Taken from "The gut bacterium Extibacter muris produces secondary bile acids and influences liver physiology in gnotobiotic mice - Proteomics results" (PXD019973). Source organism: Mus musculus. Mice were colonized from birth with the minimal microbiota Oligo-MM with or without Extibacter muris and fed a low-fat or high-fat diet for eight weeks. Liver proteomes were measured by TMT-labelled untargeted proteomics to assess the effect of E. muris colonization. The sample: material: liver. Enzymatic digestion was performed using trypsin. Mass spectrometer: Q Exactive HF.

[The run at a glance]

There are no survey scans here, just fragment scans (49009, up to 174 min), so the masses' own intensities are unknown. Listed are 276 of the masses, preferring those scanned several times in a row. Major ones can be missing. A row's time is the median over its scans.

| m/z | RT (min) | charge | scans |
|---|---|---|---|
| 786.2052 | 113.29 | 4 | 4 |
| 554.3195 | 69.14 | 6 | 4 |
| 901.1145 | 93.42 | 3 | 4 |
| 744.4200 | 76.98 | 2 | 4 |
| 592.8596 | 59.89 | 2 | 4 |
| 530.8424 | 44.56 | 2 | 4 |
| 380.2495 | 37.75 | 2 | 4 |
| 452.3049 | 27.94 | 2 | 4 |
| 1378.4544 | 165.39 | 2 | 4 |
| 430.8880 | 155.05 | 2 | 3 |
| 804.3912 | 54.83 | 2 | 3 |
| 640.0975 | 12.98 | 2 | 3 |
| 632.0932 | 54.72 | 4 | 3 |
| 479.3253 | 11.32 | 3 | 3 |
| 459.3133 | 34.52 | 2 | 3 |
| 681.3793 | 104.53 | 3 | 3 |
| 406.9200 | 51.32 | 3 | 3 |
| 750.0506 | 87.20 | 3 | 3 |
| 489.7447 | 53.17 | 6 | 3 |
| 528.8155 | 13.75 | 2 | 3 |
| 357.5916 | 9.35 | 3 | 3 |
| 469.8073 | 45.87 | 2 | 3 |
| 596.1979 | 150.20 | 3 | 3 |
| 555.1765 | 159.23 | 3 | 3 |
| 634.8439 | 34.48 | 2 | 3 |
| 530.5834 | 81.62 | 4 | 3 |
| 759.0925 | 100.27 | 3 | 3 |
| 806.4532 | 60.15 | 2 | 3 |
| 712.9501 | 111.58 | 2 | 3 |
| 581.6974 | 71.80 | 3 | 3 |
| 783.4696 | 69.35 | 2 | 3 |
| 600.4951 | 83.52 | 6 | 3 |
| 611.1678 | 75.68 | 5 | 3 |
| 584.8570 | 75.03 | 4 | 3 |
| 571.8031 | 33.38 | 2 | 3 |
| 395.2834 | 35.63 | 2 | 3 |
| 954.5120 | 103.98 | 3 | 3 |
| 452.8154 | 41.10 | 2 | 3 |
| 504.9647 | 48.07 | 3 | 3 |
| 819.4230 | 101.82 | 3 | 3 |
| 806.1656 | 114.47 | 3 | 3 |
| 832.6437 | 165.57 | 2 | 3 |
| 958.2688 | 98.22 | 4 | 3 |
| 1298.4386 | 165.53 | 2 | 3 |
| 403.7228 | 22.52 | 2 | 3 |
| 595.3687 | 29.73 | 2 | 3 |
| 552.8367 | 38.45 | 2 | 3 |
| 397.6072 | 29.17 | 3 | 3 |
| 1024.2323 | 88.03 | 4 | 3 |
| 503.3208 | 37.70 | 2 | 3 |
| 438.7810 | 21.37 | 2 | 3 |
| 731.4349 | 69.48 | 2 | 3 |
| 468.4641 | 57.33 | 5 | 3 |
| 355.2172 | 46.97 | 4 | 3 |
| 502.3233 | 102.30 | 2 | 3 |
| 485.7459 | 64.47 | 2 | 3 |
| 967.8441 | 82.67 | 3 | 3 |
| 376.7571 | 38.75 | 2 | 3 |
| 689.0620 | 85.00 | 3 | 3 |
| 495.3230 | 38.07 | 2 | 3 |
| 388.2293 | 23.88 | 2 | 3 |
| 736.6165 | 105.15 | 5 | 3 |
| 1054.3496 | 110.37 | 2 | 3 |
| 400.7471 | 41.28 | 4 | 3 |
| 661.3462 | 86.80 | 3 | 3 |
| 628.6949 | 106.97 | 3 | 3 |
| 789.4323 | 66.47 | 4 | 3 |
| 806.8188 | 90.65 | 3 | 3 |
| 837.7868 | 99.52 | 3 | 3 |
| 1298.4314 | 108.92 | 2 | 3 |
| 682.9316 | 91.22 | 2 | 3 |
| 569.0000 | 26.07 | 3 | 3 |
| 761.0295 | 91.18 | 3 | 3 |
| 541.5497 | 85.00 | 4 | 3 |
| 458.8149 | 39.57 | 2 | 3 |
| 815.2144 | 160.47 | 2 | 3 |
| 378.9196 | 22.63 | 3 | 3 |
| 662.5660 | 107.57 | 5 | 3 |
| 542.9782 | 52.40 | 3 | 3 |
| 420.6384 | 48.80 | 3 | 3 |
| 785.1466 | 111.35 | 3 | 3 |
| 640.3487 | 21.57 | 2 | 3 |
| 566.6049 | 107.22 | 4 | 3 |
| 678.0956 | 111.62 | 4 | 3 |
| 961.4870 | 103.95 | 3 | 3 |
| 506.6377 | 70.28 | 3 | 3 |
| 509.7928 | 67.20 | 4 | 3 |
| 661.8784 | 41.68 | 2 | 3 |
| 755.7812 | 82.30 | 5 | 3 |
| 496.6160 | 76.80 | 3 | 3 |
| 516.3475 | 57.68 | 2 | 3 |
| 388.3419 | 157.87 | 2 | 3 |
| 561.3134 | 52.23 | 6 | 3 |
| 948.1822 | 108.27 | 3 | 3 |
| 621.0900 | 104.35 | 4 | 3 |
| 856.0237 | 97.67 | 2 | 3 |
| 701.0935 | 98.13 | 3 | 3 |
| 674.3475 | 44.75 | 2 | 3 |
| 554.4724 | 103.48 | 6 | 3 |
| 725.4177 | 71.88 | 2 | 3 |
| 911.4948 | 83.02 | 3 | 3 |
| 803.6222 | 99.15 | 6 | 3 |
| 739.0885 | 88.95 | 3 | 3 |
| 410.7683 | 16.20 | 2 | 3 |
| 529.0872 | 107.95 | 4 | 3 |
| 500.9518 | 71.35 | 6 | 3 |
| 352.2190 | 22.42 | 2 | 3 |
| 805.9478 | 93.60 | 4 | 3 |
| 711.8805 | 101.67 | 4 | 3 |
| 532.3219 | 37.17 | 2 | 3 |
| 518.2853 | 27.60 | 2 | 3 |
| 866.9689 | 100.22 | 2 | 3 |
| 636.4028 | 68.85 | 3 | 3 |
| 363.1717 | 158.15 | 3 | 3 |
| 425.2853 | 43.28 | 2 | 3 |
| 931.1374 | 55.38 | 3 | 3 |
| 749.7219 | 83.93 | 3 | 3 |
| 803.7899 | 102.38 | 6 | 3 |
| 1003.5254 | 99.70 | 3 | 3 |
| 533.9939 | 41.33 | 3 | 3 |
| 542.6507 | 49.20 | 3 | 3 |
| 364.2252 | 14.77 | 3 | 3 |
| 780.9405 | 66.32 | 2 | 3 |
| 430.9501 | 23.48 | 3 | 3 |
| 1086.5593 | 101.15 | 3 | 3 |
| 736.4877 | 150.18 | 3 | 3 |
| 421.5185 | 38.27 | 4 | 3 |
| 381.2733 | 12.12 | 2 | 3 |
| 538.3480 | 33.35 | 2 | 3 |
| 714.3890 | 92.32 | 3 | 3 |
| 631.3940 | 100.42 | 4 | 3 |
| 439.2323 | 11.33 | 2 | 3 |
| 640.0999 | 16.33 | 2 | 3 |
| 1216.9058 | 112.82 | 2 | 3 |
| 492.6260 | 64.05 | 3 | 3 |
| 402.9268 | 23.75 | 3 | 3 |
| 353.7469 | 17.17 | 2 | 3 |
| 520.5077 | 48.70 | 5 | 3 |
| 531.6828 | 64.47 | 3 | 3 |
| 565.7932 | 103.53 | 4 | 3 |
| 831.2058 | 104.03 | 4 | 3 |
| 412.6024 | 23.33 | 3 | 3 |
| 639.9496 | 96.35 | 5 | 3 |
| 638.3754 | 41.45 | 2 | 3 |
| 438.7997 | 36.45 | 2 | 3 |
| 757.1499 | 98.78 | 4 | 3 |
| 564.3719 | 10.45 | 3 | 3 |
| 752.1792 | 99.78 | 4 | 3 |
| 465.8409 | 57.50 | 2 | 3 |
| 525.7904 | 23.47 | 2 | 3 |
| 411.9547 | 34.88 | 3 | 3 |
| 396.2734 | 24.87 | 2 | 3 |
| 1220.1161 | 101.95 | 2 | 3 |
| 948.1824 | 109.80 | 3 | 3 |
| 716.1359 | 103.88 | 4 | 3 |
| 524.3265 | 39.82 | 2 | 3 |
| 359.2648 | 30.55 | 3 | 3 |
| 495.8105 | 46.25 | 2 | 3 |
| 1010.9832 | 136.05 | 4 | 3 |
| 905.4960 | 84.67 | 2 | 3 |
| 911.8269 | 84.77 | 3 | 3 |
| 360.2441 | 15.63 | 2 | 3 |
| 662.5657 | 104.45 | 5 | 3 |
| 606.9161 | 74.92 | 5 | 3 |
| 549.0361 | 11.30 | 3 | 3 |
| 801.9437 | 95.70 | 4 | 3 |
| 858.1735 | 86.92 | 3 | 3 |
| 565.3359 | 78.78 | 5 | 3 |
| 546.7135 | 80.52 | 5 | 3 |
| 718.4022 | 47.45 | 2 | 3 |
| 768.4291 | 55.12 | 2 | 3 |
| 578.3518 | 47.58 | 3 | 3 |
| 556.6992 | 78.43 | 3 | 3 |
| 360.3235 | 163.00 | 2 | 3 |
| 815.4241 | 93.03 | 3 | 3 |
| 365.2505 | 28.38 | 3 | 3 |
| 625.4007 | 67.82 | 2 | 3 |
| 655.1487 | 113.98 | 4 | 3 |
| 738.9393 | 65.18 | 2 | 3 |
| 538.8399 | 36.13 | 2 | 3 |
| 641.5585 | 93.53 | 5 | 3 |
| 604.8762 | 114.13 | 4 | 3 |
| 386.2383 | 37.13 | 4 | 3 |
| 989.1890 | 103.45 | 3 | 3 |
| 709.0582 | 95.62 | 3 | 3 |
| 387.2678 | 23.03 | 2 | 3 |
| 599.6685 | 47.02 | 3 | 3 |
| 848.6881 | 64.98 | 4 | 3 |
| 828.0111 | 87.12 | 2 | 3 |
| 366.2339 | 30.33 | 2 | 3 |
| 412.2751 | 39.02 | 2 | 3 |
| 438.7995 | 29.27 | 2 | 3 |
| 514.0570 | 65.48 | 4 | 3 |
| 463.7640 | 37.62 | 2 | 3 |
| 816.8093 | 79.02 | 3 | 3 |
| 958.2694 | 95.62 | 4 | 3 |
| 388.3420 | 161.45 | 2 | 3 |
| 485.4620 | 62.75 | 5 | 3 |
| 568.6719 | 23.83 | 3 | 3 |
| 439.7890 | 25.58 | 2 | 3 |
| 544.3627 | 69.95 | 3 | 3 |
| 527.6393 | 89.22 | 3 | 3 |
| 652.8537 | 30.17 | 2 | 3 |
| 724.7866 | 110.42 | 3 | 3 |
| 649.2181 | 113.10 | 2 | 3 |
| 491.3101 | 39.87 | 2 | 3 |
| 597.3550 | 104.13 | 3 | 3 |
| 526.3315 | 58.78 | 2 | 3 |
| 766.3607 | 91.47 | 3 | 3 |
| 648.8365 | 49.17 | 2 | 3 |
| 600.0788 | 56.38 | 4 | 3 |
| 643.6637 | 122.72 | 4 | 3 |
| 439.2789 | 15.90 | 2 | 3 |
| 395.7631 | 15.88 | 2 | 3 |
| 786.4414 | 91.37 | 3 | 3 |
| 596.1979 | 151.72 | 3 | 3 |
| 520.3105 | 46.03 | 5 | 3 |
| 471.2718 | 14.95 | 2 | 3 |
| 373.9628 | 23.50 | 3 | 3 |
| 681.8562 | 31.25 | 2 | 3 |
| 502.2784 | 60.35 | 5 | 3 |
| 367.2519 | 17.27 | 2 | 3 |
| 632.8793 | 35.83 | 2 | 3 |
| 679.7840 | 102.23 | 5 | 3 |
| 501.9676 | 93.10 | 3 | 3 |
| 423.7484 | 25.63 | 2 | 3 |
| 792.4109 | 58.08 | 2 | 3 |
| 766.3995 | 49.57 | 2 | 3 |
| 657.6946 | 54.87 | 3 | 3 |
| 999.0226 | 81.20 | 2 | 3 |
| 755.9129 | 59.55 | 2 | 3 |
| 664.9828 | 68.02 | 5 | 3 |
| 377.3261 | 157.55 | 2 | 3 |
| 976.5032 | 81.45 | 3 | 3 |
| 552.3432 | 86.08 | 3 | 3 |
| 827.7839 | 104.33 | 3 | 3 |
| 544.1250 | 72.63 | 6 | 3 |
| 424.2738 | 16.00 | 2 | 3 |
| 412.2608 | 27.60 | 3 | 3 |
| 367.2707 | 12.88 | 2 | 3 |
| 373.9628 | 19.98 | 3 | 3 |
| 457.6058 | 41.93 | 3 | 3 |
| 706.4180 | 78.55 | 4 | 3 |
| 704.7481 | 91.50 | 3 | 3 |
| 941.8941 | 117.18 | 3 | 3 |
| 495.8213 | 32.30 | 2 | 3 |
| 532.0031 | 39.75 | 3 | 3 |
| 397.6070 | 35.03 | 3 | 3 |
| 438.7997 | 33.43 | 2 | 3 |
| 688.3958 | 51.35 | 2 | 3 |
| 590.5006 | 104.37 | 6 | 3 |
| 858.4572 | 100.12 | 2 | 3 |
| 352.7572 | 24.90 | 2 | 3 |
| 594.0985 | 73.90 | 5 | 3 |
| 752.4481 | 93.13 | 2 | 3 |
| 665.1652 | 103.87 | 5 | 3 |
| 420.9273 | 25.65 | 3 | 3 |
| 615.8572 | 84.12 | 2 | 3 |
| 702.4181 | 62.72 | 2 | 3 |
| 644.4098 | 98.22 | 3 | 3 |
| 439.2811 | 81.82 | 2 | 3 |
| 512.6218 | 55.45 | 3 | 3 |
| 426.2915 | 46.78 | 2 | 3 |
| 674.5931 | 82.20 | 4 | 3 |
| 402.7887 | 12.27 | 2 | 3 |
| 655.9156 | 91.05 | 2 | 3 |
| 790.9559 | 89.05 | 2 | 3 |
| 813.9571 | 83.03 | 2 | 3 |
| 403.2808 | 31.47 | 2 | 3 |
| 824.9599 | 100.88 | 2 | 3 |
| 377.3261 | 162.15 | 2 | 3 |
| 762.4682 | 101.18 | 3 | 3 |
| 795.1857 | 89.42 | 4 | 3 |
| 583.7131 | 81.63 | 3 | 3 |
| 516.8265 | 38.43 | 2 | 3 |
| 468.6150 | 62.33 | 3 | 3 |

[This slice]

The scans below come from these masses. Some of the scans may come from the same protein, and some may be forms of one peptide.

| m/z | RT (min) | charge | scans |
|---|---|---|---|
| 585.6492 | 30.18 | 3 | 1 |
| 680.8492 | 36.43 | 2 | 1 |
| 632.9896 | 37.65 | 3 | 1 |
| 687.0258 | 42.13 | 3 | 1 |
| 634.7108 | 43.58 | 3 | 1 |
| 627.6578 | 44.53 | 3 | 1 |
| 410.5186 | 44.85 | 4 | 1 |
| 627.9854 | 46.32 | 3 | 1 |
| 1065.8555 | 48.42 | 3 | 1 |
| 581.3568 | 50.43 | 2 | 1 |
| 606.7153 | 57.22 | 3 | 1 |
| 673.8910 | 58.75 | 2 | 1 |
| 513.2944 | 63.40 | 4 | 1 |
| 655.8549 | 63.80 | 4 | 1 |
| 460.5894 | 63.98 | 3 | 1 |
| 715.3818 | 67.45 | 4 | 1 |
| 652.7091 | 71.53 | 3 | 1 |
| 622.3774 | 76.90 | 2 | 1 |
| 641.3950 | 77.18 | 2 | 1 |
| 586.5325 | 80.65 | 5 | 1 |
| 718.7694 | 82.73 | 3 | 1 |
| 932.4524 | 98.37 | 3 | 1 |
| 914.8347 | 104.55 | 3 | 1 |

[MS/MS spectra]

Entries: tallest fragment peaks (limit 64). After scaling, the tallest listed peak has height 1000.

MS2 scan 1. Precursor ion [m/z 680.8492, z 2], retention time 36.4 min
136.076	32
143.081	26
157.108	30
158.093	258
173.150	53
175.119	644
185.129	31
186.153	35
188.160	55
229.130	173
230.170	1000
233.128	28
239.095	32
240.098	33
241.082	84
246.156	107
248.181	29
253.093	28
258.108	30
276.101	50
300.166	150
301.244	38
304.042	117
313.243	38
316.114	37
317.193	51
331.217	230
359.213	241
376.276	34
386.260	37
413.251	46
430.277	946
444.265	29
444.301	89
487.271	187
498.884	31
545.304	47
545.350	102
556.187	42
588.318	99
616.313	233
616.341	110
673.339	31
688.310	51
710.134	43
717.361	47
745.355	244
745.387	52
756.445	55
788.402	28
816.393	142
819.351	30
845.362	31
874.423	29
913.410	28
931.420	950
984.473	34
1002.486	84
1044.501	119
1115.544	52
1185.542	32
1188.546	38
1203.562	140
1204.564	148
Explained peaks: int(AA) (143.08), y1-18 (157.11), y1-17 (158.09), y1 (175.12), int(IA) (185.13), y2-17 (229.13), intact tag (230.17), int(QE-18) (240.10), y2 (246.16), int(QE) (258.11), y3-17 (300.17), int(EAD) (316.11), y3 (317.19), a1 (331.22), b1 (359.21), y4-17 (413.25), y4 (430.28), b2 (487.27), y5 (545.30), a3 (588.32), b3 (616.31), y6 (616.34), a4 (717.36), b4 (745.36), y7 (745.39), a5 (788.40), b5 (816.39), y8 (874.42), b6-18 (913.41), b6 (931.42), y9-18 (984.47), y9 (1002.49), b7 (1044.50), b8 (1115.54)
Suggested sequence: (+229.16)-EQEEADIAAR (confidence 99%)

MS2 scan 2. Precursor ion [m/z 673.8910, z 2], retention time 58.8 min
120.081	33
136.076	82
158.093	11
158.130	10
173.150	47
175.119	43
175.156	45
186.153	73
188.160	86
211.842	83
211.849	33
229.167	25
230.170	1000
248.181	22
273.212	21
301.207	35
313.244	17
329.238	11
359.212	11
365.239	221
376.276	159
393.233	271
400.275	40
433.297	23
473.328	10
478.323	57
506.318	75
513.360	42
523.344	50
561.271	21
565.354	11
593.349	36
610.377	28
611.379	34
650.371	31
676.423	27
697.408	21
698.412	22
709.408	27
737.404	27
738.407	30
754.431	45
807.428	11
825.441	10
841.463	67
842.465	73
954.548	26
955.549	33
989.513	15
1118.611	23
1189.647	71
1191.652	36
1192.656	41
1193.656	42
Explained peaks: imm. F (120.08), imm. Y (136.08), intact tag (230.17), a1 (365.24), y1 (376.28), b1 (393.23), a2 (478.32), b2 (506.32), y2 (523.34), a3 (565.35), b3 (593.35), y3 (610.38), b4 (650.37), y4 (697.41), a5 (709.41), b5 (737.40), y5 (754.43), y6 (841.46), y6 M+1 (842.47), y7 (954.55)
Suggested sequence: (+229.16)-YISGSSFK(+229.16) (confidence 99%)

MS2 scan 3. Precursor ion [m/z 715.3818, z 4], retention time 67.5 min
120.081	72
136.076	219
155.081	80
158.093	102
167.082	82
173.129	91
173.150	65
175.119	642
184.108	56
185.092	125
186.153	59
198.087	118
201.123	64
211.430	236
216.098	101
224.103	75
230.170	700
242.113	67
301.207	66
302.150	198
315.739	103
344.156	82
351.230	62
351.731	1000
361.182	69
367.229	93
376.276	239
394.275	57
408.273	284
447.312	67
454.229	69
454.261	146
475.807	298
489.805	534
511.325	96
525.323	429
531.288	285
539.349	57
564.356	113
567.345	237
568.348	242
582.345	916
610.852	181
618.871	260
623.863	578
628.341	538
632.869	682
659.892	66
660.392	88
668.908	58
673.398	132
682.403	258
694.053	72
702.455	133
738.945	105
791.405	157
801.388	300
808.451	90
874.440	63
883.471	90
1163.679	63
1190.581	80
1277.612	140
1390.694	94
Explained peaks: imm. F (120.08), intact tag (230.17), b1 (367.23), y1 (376.28), b2 (454.26), a3 (539.35), y3 (564.36), b3 (567.35), b3 M+1 (568.35), b6 (808.45), y6 (883.47)
Suggested sequence: (+229.16)-HSLPSGLGLSETQITSHGFDSTK(+229.16) selected as M+1 (confidence 65%); else something else (confidence 35%)

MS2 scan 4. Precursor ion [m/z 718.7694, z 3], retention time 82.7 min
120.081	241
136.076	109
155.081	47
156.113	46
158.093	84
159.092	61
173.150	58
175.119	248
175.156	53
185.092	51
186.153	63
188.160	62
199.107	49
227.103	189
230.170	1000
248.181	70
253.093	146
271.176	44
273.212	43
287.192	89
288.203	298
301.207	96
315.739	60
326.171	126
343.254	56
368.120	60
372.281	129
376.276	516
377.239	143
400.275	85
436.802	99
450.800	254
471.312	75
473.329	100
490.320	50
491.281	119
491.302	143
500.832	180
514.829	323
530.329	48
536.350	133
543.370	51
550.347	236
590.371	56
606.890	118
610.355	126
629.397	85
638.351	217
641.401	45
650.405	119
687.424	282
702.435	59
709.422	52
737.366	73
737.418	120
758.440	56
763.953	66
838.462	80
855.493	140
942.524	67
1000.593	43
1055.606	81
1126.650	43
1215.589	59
Explained peaks: y1-17 (158.09), y1 (175.12), intact tag (230.17), y2-17 (271.18), a1 (273.21), y2 (288.20), b1 (301.21), int(PEV) (326.17), b4^2 (450.80), b5^2 (514.83), y4 (530.33), b6^2 (550.35), b7^2 (606.89), y5 (629.40), b8-18^2 (641.40), b8^2 (650.41), y6 (758.44), y7-17 (838.46), y7 (855.49), y8 (942.52), y9 (1055.61), y10 (1126.65)
Suggested sequence: (+229.16)-AK(+229.16)LEQALSPEVLELR (confidence 99%)

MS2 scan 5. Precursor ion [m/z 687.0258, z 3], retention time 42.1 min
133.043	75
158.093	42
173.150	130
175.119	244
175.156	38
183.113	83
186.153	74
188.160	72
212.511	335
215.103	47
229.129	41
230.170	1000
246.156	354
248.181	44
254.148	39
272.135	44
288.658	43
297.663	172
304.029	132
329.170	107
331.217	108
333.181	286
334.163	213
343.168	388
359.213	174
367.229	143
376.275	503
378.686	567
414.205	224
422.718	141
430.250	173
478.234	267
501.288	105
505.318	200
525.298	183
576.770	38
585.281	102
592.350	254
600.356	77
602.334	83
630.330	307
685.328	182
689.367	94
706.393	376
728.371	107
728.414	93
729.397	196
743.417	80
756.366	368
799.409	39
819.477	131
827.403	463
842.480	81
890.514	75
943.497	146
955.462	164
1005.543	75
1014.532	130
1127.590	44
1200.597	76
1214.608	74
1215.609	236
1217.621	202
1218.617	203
Explained peaks: imm. C(cam) (133.04), int(VD) (215.10), intact tag (230.17), b3-18^2 (254.15), b4-18^2 (334.16), b4^2 (343.17), b1 (367.23), y1 (376.28), b5^2 (378.69), b6^2 (414.21), b7^2 (478.23), y2 (505.32), b3 (525.30), b9-17^2 (576.77), b9^2 (585.28), y3 (592.35), b4 (685.33), y4-17 (689.37), y4 (706.39), a5 (728.37), b5 (756.37), a6 (799.41), y5 (819.48), b6 (827.40), y6 (890.51), b7 (955.46), y7 (1005.54)
Suggested sequence: (+229.16)-HGTC(+57.02)AAQVDALNSEK(+229.16) (confidence 99%)

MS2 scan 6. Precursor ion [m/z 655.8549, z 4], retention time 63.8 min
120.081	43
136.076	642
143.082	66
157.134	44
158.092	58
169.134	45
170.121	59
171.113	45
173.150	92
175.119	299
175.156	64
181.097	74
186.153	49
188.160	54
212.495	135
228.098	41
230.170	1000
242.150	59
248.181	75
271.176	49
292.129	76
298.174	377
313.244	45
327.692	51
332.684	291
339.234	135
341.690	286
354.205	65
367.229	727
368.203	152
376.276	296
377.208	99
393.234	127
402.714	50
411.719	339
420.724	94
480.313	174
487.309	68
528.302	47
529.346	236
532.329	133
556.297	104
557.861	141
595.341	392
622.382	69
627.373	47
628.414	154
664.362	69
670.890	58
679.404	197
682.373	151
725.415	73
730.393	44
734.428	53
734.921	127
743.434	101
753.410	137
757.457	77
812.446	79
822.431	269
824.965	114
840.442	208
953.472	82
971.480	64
Explained peaks: imm. Y (136.08), y1-17 (158.09), int(GL) (171.11), y1 (175.12), intact tag (230.17), int(GLA) (242.15), y2-17 (271.18), int(YQ) (292.13), b3^2 (298.17), b4-18^2 (332.68), a1 (339.23), b4^2 (341.69), b1 (367.23), b5-18^2 (368.20), b5^2 (377.21), b6-18^2 (411.72), b6^2 (420.72), b2 (480.31), int(EK(+229.16)) (487.31), y5 (529.35), y8^2 (557.86), b3 (595.34), y9^2 (622.38), y6 (628.41), b4-18 (664.36), y10-17^2 (670.89), y10^2 (679.40), b4 (682.37), a5 (725.42), int(NEK(+229.16)E) (730.39), y11-18^2 (734.43), y11-17^2 (734.92), y11^2 (743.43), b5 (753.41), y7 (757.46), a6 (812.45), b6-18 (822.43), y12^2 (824.97), b6 (840.44), b7-18 (953.47), b7 (971.48)
Suggested sequence: (+229.16)-HIDSASMYQNEK(+229.16)EVGLAIR selected as M+1 (confidence 99%)

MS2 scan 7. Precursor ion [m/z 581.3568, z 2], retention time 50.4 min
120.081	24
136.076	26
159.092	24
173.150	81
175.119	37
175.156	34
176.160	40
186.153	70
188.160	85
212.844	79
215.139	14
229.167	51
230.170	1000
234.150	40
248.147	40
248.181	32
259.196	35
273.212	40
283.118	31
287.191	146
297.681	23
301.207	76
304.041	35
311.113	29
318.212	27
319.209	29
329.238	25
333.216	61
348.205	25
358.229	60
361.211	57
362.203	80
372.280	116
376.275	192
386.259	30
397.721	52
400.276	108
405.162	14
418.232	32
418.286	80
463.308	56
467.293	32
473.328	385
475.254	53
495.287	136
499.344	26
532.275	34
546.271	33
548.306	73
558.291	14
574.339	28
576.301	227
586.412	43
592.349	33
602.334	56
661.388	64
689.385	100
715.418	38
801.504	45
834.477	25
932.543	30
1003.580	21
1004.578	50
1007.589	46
Explained peaks: intact tag (230.17), a1 (333.22), b1 (361.21), y1 (376.28), b2 (418.23), y2 (473.33), b3 (475.25), a4 (548.31), b4-18 (558.29), b4 (576.30), y3 (586.41), a5 (661.39), b5 (689.39), y6 (801.50)
Suggested sequence: (+229.16)-MGGTLPK(+229.16) (confidence 99%)

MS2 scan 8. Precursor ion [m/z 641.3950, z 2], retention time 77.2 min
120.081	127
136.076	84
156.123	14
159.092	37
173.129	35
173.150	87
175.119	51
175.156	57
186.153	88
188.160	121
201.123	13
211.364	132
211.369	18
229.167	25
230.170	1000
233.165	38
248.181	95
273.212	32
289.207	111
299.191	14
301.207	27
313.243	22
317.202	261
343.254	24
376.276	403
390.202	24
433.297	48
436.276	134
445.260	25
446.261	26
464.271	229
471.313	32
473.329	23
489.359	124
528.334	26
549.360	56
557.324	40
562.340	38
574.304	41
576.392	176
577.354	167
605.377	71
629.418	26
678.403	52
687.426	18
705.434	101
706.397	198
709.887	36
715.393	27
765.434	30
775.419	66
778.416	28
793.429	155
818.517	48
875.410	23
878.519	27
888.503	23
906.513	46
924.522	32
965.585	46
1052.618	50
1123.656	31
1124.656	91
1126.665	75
Explained peaks: imm. F (120.08), int(SL-28) (173.13), int(SL) (201.12), intact tag (230.17), a1 (289.21), b1 (317.20), y1 (376.28), int(FLE) (390.20), a2 (436.28), b2-18 (446.26), b2 (464.27), y2 (489.36), a3 (549.36), y3 (576.39), b3 (577.35), a4 (678.40), y4-18 (687.43), y4 (705.43), b4 (706.40), a5 (765.43), b5-18 (775.42), b5 (793.43), y5 (818.52), a6 (878.52), b6-18 (888.50), b6 (906.51), y6 (965.59)
Suggested sequence: (+229.16)-SFLESLK(+229.16) (confidence 99%)

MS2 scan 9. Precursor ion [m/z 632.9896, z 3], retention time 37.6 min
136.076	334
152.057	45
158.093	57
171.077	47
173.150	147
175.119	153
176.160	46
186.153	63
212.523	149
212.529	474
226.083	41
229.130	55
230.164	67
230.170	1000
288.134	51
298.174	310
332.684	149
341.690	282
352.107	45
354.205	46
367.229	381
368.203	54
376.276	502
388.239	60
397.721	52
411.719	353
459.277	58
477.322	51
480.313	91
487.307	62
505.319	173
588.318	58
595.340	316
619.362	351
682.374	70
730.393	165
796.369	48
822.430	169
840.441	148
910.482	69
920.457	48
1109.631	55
Explained peaks: imm. Y (136.08), intact tag (230.17), b3^2 (298.17), b4-18^2 (332.68), b4^2 (341.69), b1 (367.23), b5-18^2 (368.20), y1 (376.28), b6-18^2 (411.72), b2 (480.31), y2-18 (487.31), y2 (505.32), b3 (595.34), y3 (619.36), b4 (682.37), y4-17 (730.39), b6-18 (822.43), b6 (840.44), y5 (910.48)
Suggested sequence: (+229.16)-HIDSASM(+15.99)YQNEK(+229.16) (confidence 99%)

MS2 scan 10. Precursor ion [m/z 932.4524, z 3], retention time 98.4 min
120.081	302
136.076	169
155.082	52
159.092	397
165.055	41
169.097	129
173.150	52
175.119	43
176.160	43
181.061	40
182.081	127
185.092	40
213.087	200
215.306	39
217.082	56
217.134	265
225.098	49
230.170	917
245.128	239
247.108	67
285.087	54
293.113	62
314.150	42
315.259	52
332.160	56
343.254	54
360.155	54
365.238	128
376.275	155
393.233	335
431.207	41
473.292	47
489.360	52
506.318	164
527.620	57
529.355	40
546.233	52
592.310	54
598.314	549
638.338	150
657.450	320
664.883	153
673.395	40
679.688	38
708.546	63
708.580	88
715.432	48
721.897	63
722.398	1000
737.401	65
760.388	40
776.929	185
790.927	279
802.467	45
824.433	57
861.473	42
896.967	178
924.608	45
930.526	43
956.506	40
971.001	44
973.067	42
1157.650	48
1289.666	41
Against scan 2, the neutral mass is about 1448.57 Da heavier. Shared peaks include that scan's b1, b2 and b5.
Explained peaks: imm. F (120.08), imm. Y (136.08), imm. W (159.09), y1 (182.08), int(PD-28) (185.09), int(PD) (213.09), int(FP-28) (217.13), intact tag (230.17), int(FP) (245.13), y2-18 (293.11), int(PDF) (360.16), a1 (365.24), b1 (393.23), int(PFW) (431.21), int(K(+229.16)D) (473.29), b2 (506.32), int(PFWD) (546.23), b8^2 (664.88), b9^2 (722.40), b5 (737.40), b10^2 (790.93), b6 (824.43), b12^2 (896.97)
Suggested sequence: (+229.16)-YISGSSFK(+229.16)DHPDFPFWDEY (confidence 99%)

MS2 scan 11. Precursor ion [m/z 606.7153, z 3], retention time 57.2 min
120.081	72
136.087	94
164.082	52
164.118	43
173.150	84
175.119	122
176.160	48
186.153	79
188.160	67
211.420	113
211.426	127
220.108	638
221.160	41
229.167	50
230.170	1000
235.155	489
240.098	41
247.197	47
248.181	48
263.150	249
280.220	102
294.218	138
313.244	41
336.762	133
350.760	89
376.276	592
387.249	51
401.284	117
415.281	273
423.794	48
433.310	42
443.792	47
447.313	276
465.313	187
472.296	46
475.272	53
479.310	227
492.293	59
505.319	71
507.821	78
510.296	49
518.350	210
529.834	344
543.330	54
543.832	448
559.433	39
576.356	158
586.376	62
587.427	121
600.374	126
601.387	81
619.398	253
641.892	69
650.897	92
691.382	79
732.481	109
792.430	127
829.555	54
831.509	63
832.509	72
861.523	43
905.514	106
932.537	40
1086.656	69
Explained peaks: intact tag (230.17), b1^2 (294.22), b2^2 (350.76), y1 (376.28), b3^2 (415.28), y2 (447.31), b4^2 (479.31), y3 (518.35), b5^2 (543.83), a1 (559.43), b1 (587.43), b6^2 (600.37), y4-18 (601.39), y4 (619.40), b7-18^2 (641.89), b7^2 (650.90), y5 (732.48), b3 (829.56), y6 (861.52), b5 (1086.66)
Suggested sequence: (+229.16)-K(+229.16)IEQELTAAK(+229.16) (confidence 99%)

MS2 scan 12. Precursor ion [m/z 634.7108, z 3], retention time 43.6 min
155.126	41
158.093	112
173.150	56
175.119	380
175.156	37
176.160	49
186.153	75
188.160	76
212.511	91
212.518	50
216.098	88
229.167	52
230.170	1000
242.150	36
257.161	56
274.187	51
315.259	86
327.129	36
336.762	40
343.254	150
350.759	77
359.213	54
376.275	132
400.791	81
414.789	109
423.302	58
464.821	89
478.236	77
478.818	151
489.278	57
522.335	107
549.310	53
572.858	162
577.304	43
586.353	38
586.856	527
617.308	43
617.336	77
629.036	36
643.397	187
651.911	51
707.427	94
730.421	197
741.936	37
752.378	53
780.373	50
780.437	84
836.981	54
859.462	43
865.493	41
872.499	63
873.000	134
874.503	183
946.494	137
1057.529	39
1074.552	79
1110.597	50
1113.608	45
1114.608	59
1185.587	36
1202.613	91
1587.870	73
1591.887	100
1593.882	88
Explained peaks: y1-17 (158.09), y1 (175.12), int(QS) (216.10), intact tag (230.17), int(LQ) (242.15), y2-17 (257.16), y2 (274.19), a1 (315.26), b1 (343.25), b2^2 (350.76), b3^2 (414.79), b4^2 (478.82), y4 (489.28), b5^2 (522.34), b6^2 (586.86), y5 (617.34), prec-17^3 (629.04), b7^2 (643.40), b8^2 (707.43), y6 (730.42), b9-18^2 (741.94), y11^2 (780.44), y7 (859.46), y8 (946.49), y9-17 (1057.53), y9 (1074.55), y10-17 (1185.59), y10 (1202.61)
Suggested sequence: (+229.16)-LK(+229.16)QQSELQSQVR (confidence 99%)

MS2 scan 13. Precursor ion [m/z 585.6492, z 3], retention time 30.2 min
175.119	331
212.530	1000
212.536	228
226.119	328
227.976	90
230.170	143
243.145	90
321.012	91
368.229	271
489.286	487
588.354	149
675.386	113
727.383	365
Explained peaks: y1 (175.12), intact tag (230.17), b3 (489.29), b4 (588.35), b5 (675.39), y6 (727.38)
Suggested sequence: (+229.16)-SATVSPQQPQAQQR (confidence 90%)

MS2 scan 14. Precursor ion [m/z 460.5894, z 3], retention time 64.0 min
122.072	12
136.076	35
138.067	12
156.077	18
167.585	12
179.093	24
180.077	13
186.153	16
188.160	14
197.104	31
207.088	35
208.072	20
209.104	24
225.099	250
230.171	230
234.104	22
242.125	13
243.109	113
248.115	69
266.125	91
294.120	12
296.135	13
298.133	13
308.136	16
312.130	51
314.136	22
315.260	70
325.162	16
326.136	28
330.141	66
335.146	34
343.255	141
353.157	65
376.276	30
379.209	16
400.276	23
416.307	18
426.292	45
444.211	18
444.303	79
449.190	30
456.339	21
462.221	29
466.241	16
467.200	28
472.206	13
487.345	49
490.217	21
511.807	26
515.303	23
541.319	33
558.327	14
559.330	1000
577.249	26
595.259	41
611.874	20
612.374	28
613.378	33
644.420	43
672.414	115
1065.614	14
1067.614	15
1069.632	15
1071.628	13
Explained peaks: imm. Y (136.08), intact tag (230.17), int(QN) (243.11), a1 (315.26), b1 (343.26), a2 (416.31), b2-18 (426.29), b2 (444.30), y3 (466.24), b3-18 (541.32), b3 (559.33), a4 (644.42), b4 (672.41)
Suggested sequence: (+229.16)-ITDLQNYQR (confidence 80%); else something else (confidence 20%)

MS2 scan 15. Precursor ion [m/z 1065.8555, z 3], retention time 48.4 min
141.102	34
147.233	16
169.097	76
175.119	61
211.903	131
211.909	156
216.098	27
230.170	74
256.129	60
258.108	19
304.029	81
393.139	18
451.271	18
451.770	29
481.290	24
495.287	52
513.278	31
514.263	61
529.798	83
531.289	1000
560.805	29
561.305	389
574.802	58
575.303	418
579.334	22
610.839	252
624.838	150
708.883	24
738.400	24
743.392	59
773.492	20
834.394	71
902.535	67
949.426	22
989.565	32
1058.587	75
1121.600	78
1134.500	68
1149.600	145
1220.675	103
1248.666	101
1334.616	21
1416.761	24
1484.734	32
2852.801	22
Explained peaks: int(PA-28) (141.10), int(PA) (169.10), y1 (175.12), int(SQ) (216.10), intact tag (230.17), int(PAS) (256.13), int(QE) (258.11), b4^2 (451.77), b5^2 (495.29), y5-18 (513.28), y5-17 (514.26), y5 (531.29), b6^2 (575.30), b7^2 (624.84), b9^2 (708.88), b10-18^2 (743.39), b3 (773.49), y8 (834.39), b4 (902.54), y9 (949.43), b5 (989.57), a6 (1121.60), y11 (1134.50), b6 (1149.60), a7 (1220.68), b7 (1248.67), y13 (1334.62), b9 (1416.76)
Suggested sequence: (+229.16)-GK(+229.16)EESC(+57.02)VPASQETSLGQDTSDPASTR (confidence 90%)

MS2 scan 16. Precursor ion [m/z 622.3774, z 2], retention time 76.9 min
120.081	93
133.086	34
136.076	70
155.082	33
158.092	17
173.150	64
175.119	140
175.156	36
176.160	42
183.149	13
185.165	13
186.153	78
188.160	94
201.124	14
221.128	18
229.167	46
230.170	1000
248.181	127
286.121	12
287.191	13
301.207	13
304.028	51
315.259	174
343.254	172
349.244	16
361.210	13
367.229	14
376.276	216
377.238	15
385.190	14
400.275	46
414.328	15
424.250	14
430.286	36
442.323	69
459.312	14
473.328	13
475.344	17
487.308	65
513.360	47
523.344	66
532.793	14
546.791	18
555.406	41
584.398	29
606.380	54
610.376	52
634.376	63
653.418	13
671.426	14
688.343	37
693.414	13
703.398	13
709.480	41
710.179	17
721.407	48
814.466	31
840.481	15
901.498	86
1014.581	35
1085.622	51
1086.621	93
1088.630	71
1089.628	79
Explained peaks: imm. F (120.08), intact tag (230.17), a1 (315.26), b1 (343.25), y1 (376.28), b2 (430.29), a3 (459.31), b3 (487.31), y2 (523.34), a4 (606.38), y3 (610.38), b4 (634.38), a5 (693.41), b5-18 (703.40), b5 (721.41), y5 (814.47), y6 (901.50)
Suggested sequence: (+229.16)-LSGFSFK(+229.16) (confidence 99%)

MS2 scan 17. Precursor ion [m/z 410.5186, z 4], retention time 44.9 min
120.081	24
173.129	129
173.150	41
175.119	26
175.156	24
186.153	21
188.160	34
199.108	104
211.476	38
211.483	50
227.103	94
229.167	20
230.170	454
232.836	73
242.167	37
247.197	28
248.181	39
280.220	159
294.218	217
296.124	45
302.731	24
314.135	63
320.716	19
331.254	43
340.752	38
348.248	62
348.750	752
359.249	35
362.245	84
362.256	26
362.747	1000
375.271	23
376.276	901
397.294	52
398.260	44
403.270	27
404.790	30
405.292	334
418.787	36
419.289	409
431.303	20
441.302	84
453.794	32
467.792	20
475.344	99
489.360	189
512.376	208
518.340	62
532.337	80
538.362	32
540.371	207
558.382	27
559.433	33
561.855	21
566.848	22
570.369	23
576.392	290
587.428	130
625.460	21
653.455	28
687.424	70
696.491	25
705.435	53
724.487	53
Explained peaks: int(PE-28) (199.11), int(PE) (227.10), intact tag (230.17), b2^3 (242.17), b1^2 (294.22), int(PES-18) (296.12), int(PES) (314.14), y1-17 (359.25), b2^2 (362.75), y1 (376.28), b3^2 (419.29), y2 (489.36), b5^2 (532.34), y3-18 (558.38), a1 (559.43), b6-18^2 (566.85), y3 (576.39), b1 (587.43), y4-18 (687.42), a2 (696.49), y4 (705.44), b2 (724.49)
Suggested sequence: (+229.16)-K(+229.16)HLPESLK(+229.16) (confidence 99%)

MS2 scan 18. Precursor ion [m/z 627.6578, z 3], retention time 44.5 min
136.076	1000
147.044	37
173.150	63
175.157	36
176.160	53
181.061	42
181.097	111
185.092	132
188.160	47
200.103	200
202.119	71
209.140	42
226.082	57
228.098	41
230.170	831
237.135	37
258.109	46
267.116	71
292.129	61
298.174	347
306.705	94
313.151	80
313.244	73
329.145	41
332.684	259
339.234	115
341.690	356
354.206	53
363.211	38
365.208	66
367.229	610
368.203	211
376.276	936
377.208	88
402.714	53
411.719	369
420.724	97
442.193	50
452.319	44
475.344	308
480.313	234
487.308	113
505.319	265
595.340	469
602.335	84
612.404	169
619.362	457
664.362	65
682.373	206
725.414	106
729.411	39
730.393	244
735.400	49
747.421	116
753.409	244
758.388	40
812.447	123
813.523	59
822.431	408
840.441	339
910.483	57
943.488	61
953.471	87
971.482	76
Against scan 9, the neutral mass is about 16.00 Da lighter. Recurring here: scan 9's b3^2, b4, b4^2, b6, y1, y2, y3 and y5.
Explained peaks: imm. Y (136.08), intact tag (230.17), int(YQ) (292.13), b3^2 (298.17), b4-18^2 (332.68), a1 (339.23), b4^2 (341.69), y4-18^2 (365.21), b1 (367.23), b5-18^2 (368.20), y1 (376.28), b5^2 (377.21), b6-18^2 (411.72), b6^2 (420.72), a2 (452.32), b2 (480.31), y2-18 (487.31), y2 (505.32), b3 (595.34), y3-17 (602.34), y3 (619.36), b4-18 (664.36), b4 (682.37), a5 (725.41), y4-18 (729.41), y4-17 (730.39), b5-18 (735.40), y4 (747.42), b5 (753.41), a6 (812.45), b6-18 (822.43), b6 (840.44), y5 (910.48), a7 (943.49), b7-18 (953.47), b7 (971.48)
Suggested sequence: (+229.16)-HIDSASMYQNEK(+229.16) (confidence 99%)

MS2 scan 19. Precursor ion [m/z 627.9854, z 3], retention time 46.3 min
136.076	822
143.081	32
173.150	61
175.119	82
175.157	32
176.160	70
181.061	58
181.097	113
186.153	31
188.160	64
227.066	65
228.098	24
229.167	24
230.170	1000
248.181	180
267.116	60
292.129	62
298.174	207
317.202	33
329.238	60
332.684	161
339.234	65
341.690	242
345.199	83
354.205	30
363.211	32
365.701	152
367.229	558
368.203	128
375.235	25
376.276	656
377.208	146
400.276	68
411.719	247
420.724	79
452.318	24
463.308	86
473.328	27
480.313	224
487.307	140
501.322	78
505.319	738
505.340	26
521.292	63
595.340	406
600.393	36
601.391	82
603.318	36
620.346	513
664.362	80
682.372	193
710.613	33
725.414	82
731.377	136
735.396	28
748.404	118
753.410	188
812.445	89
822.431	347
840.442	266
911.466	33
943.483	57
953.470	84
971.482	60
Against scan 18, the neutral mass is about 0.98 Da heavier. Shared peaks include that scan's b4^2, b5, b5^2, b6, b6^2, b7, y1 and y2. Moved by the same mass: scan 18's y3 to 620.35, y4 to 748.40, y5 to 911.47.
Explained peaks: imm. Y (136.08), intact tag (230.17), int(YQ) (292.13), b3^2 (298.17), b4-18^2 (332.68), a1 (339.23), b4^2 (341.69), y4-18^2 (365.70), b1 (367.23), b5-18^2 (368.20), y1 (376.28), b5^2 (377.21), b6-18^2 (411.72), b6^2 (420.72), a2 (452.32), b2 (480.31), y2-18 (487.31), y2 (505.32), b3 (595.34), y3-17 (603.32), y3 (620.35), b4-18 (664.36), b4 (682.37), a5 (725.41), y4-17 (731.38), b5-18 (735.40), y4 (748.40), b5 (753.41), a6 (812.45), b6-18 (822.43), b6 (840.44), y5 (911.47), a7 (943.48), b7-18 (953.47), b7 (971.48)
Suggested sequence: (+229.16)-HIDSASMYQN(+0.98)EK(+229.16) (confidence 99%)

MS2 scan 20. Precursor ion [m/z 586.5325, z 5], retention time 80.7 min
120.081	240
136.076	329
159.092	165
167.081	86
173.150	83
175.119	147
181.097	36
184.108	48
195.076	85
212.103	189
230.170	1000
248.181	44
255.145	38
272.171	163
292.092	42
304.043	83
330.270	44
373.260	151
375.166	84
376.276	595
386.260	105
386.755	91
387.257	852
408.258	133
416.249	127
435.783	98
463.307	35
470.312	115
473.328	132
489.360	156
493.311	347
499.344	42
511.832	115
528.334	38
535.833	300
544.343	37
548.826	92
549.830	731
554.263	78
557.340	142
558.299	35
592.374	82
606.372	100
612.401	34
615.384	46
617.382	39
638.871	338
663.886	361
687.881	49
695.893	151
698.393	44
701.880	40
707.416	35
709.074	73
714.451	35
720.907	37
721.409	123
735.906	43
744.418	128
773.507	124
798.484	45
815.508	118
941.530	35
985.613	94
Explained peaks: imm. Y (136.08), imm. W (159.09), y1 (175.12), int(NP-28) (184.11), int(NP) (212.10), intact tag (230.17), y2-17 (255.15), y2 (272.17), int(PNY) (375.17), b2^2 (387.26), y4^2 (408.26), b1 (416.25), b3^2 (435.78), y6^2 (493.31), int(WK(+229.16)) (544.34), y7-17^2 (548.83), b5^2 (549.83), int(PPMID) (554.26), y7^2 (557.34), b6^2 (606.37), y3-17 (612.40), y8^2 (638.87), b7^2 (663.89), y9^2 (695.89), int(GIWK(+229.16)) (714.45), b8^2 (720.91), b8^2 M+1 (721.41), y10-17^2 (735.91), y10^2 (744.42), b2 (773.51), y4-17 (798.48), y4 (815.51), y6 (985.61)
Suggested sequence: (+229.16)-WK(+229.16)PPMIDNPNYQGIWK(+229.16)PR selected as M+1 (confidence 98%)

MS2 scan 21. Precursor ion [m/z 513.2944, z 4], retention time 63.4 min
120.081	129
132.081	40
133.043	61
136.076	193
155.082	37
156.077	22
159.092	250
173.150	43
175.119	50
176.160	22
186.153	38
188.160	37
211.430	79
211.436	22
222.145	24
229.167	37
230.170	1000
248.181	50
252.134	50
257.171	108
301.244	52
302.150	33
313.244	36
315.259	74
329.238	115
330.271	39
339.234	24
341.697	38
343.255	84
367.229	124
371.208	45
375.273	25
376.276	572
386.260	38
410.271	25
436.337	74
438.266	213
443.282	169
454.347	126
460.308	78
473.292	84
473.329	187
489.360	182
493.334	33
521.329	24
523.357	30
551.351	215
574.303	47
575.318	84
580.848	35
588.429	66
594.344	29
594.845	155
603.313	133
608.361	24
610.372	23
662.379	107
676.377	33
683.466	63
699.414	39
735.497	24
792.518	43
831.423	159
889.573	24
Explained peaks: imm. C(cam) (133.04), imm. Y (136.08), imm. W (159.09), intact tag (230.17), y2^2 (257.17), a1 (301.24), b1 (329.24), y3-17^2 (341.70), y1 (376.28), b2 (443.28), a3 (575.32), b6^2 (594.85), b3 (603.31), y5^2 (610.37), b7^2 (676.38), y3 (699.41), b5 (831.42)
Suggested sequence: (+229.16)-VNC(+57.02)LDK(+229.16)YWHK(+229.16) (confidence 99%)

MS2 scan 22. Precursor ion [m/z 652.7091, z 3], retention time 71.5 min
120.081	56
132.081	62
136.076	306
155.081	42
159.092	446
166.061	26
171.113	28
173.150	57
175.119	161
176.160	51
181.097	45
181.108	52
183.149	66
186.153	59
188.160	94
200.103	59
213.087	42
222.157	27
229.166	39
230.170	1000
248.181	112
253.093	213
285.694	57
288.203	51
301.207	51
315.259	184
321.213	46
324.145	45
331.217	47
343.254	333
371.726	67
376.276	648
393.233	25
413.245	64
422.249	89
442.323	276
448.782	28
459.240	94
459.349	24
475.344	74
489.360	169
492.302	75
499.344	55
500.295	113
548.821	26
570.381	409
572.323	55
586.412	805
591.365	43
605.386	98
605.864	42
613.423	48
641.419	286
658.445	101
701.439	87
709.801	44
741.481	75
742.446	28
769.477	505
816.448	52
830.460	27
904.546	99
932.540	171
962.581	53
Explained peaks: imm. Y (136.08), imm. W (159.09), int(QA) (200.10), int(DP) (213.09), intact tag (230.17), int(HD) (253.09), a1 (315.26), int(WH) (324.15), b1 (343.25), y1 (376.28), b2 (442.32), y2 (489.36), b3 (570.38), y3 (586.41), a4 (613.42), b4 (641.42), y4 (701.44), a5 (741.48), b5 (769.48), a6 (904.55), b6 (932.54)
Suggested sequence: (+229.16)-LVQAQYWHDPIK(+229.16) (confidence 99%)

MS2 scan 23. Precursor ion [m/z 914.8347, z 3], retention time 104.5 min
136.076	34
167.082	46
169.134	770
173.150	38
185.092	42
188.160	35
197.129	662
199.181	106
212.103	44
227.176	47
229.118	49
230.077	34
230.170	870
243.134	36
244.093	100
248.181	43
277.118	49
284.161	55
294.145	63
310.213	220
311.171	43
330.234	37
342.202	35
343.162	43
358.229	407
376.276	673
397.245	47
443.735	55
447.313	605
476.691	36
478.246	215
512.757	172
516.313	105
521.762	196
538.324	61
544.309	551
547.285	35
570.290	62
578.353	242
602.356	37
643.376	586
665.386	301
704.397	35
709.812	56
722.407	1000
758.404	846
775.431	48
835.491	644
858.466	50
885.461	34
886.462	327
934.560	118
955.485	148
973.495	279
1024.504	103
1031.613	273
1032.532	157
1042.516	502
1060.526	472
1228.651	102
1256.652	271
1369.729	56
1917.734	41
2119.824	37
Explained peaks: int(SP-18) (167.08), int(PV-28) (169.13), int(SP) (185.09), int(PV) (197.13), int(LL-28) (199.18), int(NP) (212.10), int(LL) (227.18), int(LD) (229.12), int(DN) (230.08), intact tag (230.17), int(DQ) (244.09), int(SPV) (284.16), int(PVL) (310.21), int(NPV) (311.17), a1 (330.23), int(LLD) (342.20), int(VDQ) (343.16), b1 (358.23), y1 (376.28), int(SPVL) (397.25), y2 (447.31), y8^2 (516.31), int(PVLLD) (538.32), b2 (544.31), y3 (578.35), b3 (643.38), y4 (665.39), y5-18 (704.40), y5 (722.41), b4 (758.40), y6 (835.49), a5 (858.47), b5 (886.46), y7 (934.56), b6-18 (955.49), b6 (973.50), y8 (1031.61), a7 (1032.53), b7-18 (1042.52), b7 (1060.53), a9 (1228.65), b9 (1256.65), b10 (1369.73)
Suggested sequence: (+229.16)-QWVDQSSPVLLDNPVLGSMAK(+229.16) (confidence 99%)

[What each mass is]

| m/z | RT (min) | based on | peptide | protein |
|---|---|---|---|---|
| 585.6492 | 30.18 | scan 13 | (+229.16)-SATVSPQQPQAQQR | Sorbs1 |
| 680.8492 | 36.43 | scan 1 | (+229.16)-EQEEADIAAR | Sorbs1 |
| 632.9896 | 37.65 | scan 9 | (+229.16)-HIDSASM(+15.99)YQNEK(+229.16) | Akr1c6 |
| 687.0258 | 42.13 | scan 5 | (+229.16)-HGTC(+57.02)AAQVDALNSEK(+229.16) | Rnaset2b |
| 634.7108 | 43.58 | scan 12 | (+229.16)-LK(+229.16)QQSELQSQVR | Lasp1 |
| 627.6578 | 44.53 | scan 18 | (+229.16)-HIDSASMYQNEK(+229.16) | Akr1c6 |
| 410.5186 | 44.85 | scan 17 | (+229.16)-K(+229.16)HLPESLK(+229.16) | Keg1 |
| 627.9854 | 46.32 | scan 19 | (+229.16)-HIDSASMYQN(+0.98)EK(+229.16) | Akr1c6 |
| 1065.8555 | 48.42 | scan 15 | (+229.16)-GK(+229.16)EESC(+57.02)VPASQETSLGQDTSDPASTR | Akap1 |
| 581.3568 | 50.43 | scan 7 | (+229.16)-MGGTLPK(+229.16) | Keg1 |
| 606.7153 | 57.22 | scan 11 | (+229.16)-K(+229.16)IEQELTAAK(+229.16) | Chmp4b |
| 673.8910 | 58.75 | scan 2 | (+229.16)-YISGSSFK(+229.16) | Akr1c6 |
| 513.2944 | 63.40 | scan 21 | (+229.16)-VNC(+57.02)LDK(+229.16)YWHK(+229.16) | Lasp1 (or a close relative) |
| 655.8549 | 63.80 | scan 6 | (+229.16)-HIDSASMYQNEK(+229.16)EVGLAIR selected as M+1 | Akr1c6 |
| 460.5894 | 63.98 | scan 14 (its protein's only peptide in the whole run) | (+229.16)-ITDLQNYQR (uncertain) | Ttll7, if the peptide is right (rests on one peptide) |
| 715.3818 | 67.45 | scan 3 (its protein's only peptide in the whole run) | (+229.16)-HSLPSGLGLSETQITSHGFDSTK(+229.16) selected as M+1 (uncertain) | Arfip1, if the peptide is right (rests on one peptide) |
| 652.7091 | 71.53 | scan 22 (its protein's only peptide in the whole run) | (+229.16)-LVQAQYWHDPIK(+229.16) | Ppt1 (rests on one peptide) |
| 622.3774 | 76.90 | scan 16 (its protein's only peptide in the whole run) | (+229.16)-LSGFSFK(+229.16) | Marcks (rests on one peptide) |
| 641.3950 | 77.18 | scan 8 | (+229.16)-SFLESLK(+229.16) | Pbld2 (or a close relative) |
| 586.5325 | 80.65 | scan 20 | (+229.16)-WK(+229.16)PPMIDNPNYQGIWK(+229.16)PR selected as M+1 | Canx |
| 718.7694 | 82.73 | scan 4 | (+229.16)-AK(+229.16)LEQALSPEVLELR | Bola1 |
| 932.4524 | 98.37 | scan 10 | (+229.16)-YISGSSFK(+229.16)DHPDFPFWDEY | Akr1c6 |
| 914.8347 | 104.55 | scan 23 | (+229.16)-QWVDQSSPVLLDNPVLGSMAK(+229.16) | Akr1c6 |

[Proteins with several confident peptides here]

- Scans 1 and 13: 2 peptides of Sorbin and SH3 domain-containing protein 1 (Sorbs1, Q62417). These scans cover residues 1006-1015 and 1205-1218 of its 1290 residues.
- Scans 2, 6, 9, 10, 18, 19 and 23: 5 peptides of Estradiol 17 beta-dehydrogenase 5 (Akr1c6, P70694). These scans cover residues 48-66, 226-246 and 305-323 of its 323 residues.
- Scans 7 and 17: 2 peptides of Glycine N-acyltransferase-like protein Keg1 (Keg1, Q9DCY0). These scans cover residues 19-26 and 229-235 of its 295 residues.
- Scans 12 and 21: 2 peptides of LIM and SH3 domain protein 1 (Lasp1, Q61792). These scans cover residues 18-27 and 74-85 of its 263 residues. 1 of the peptides could also come from a close relative.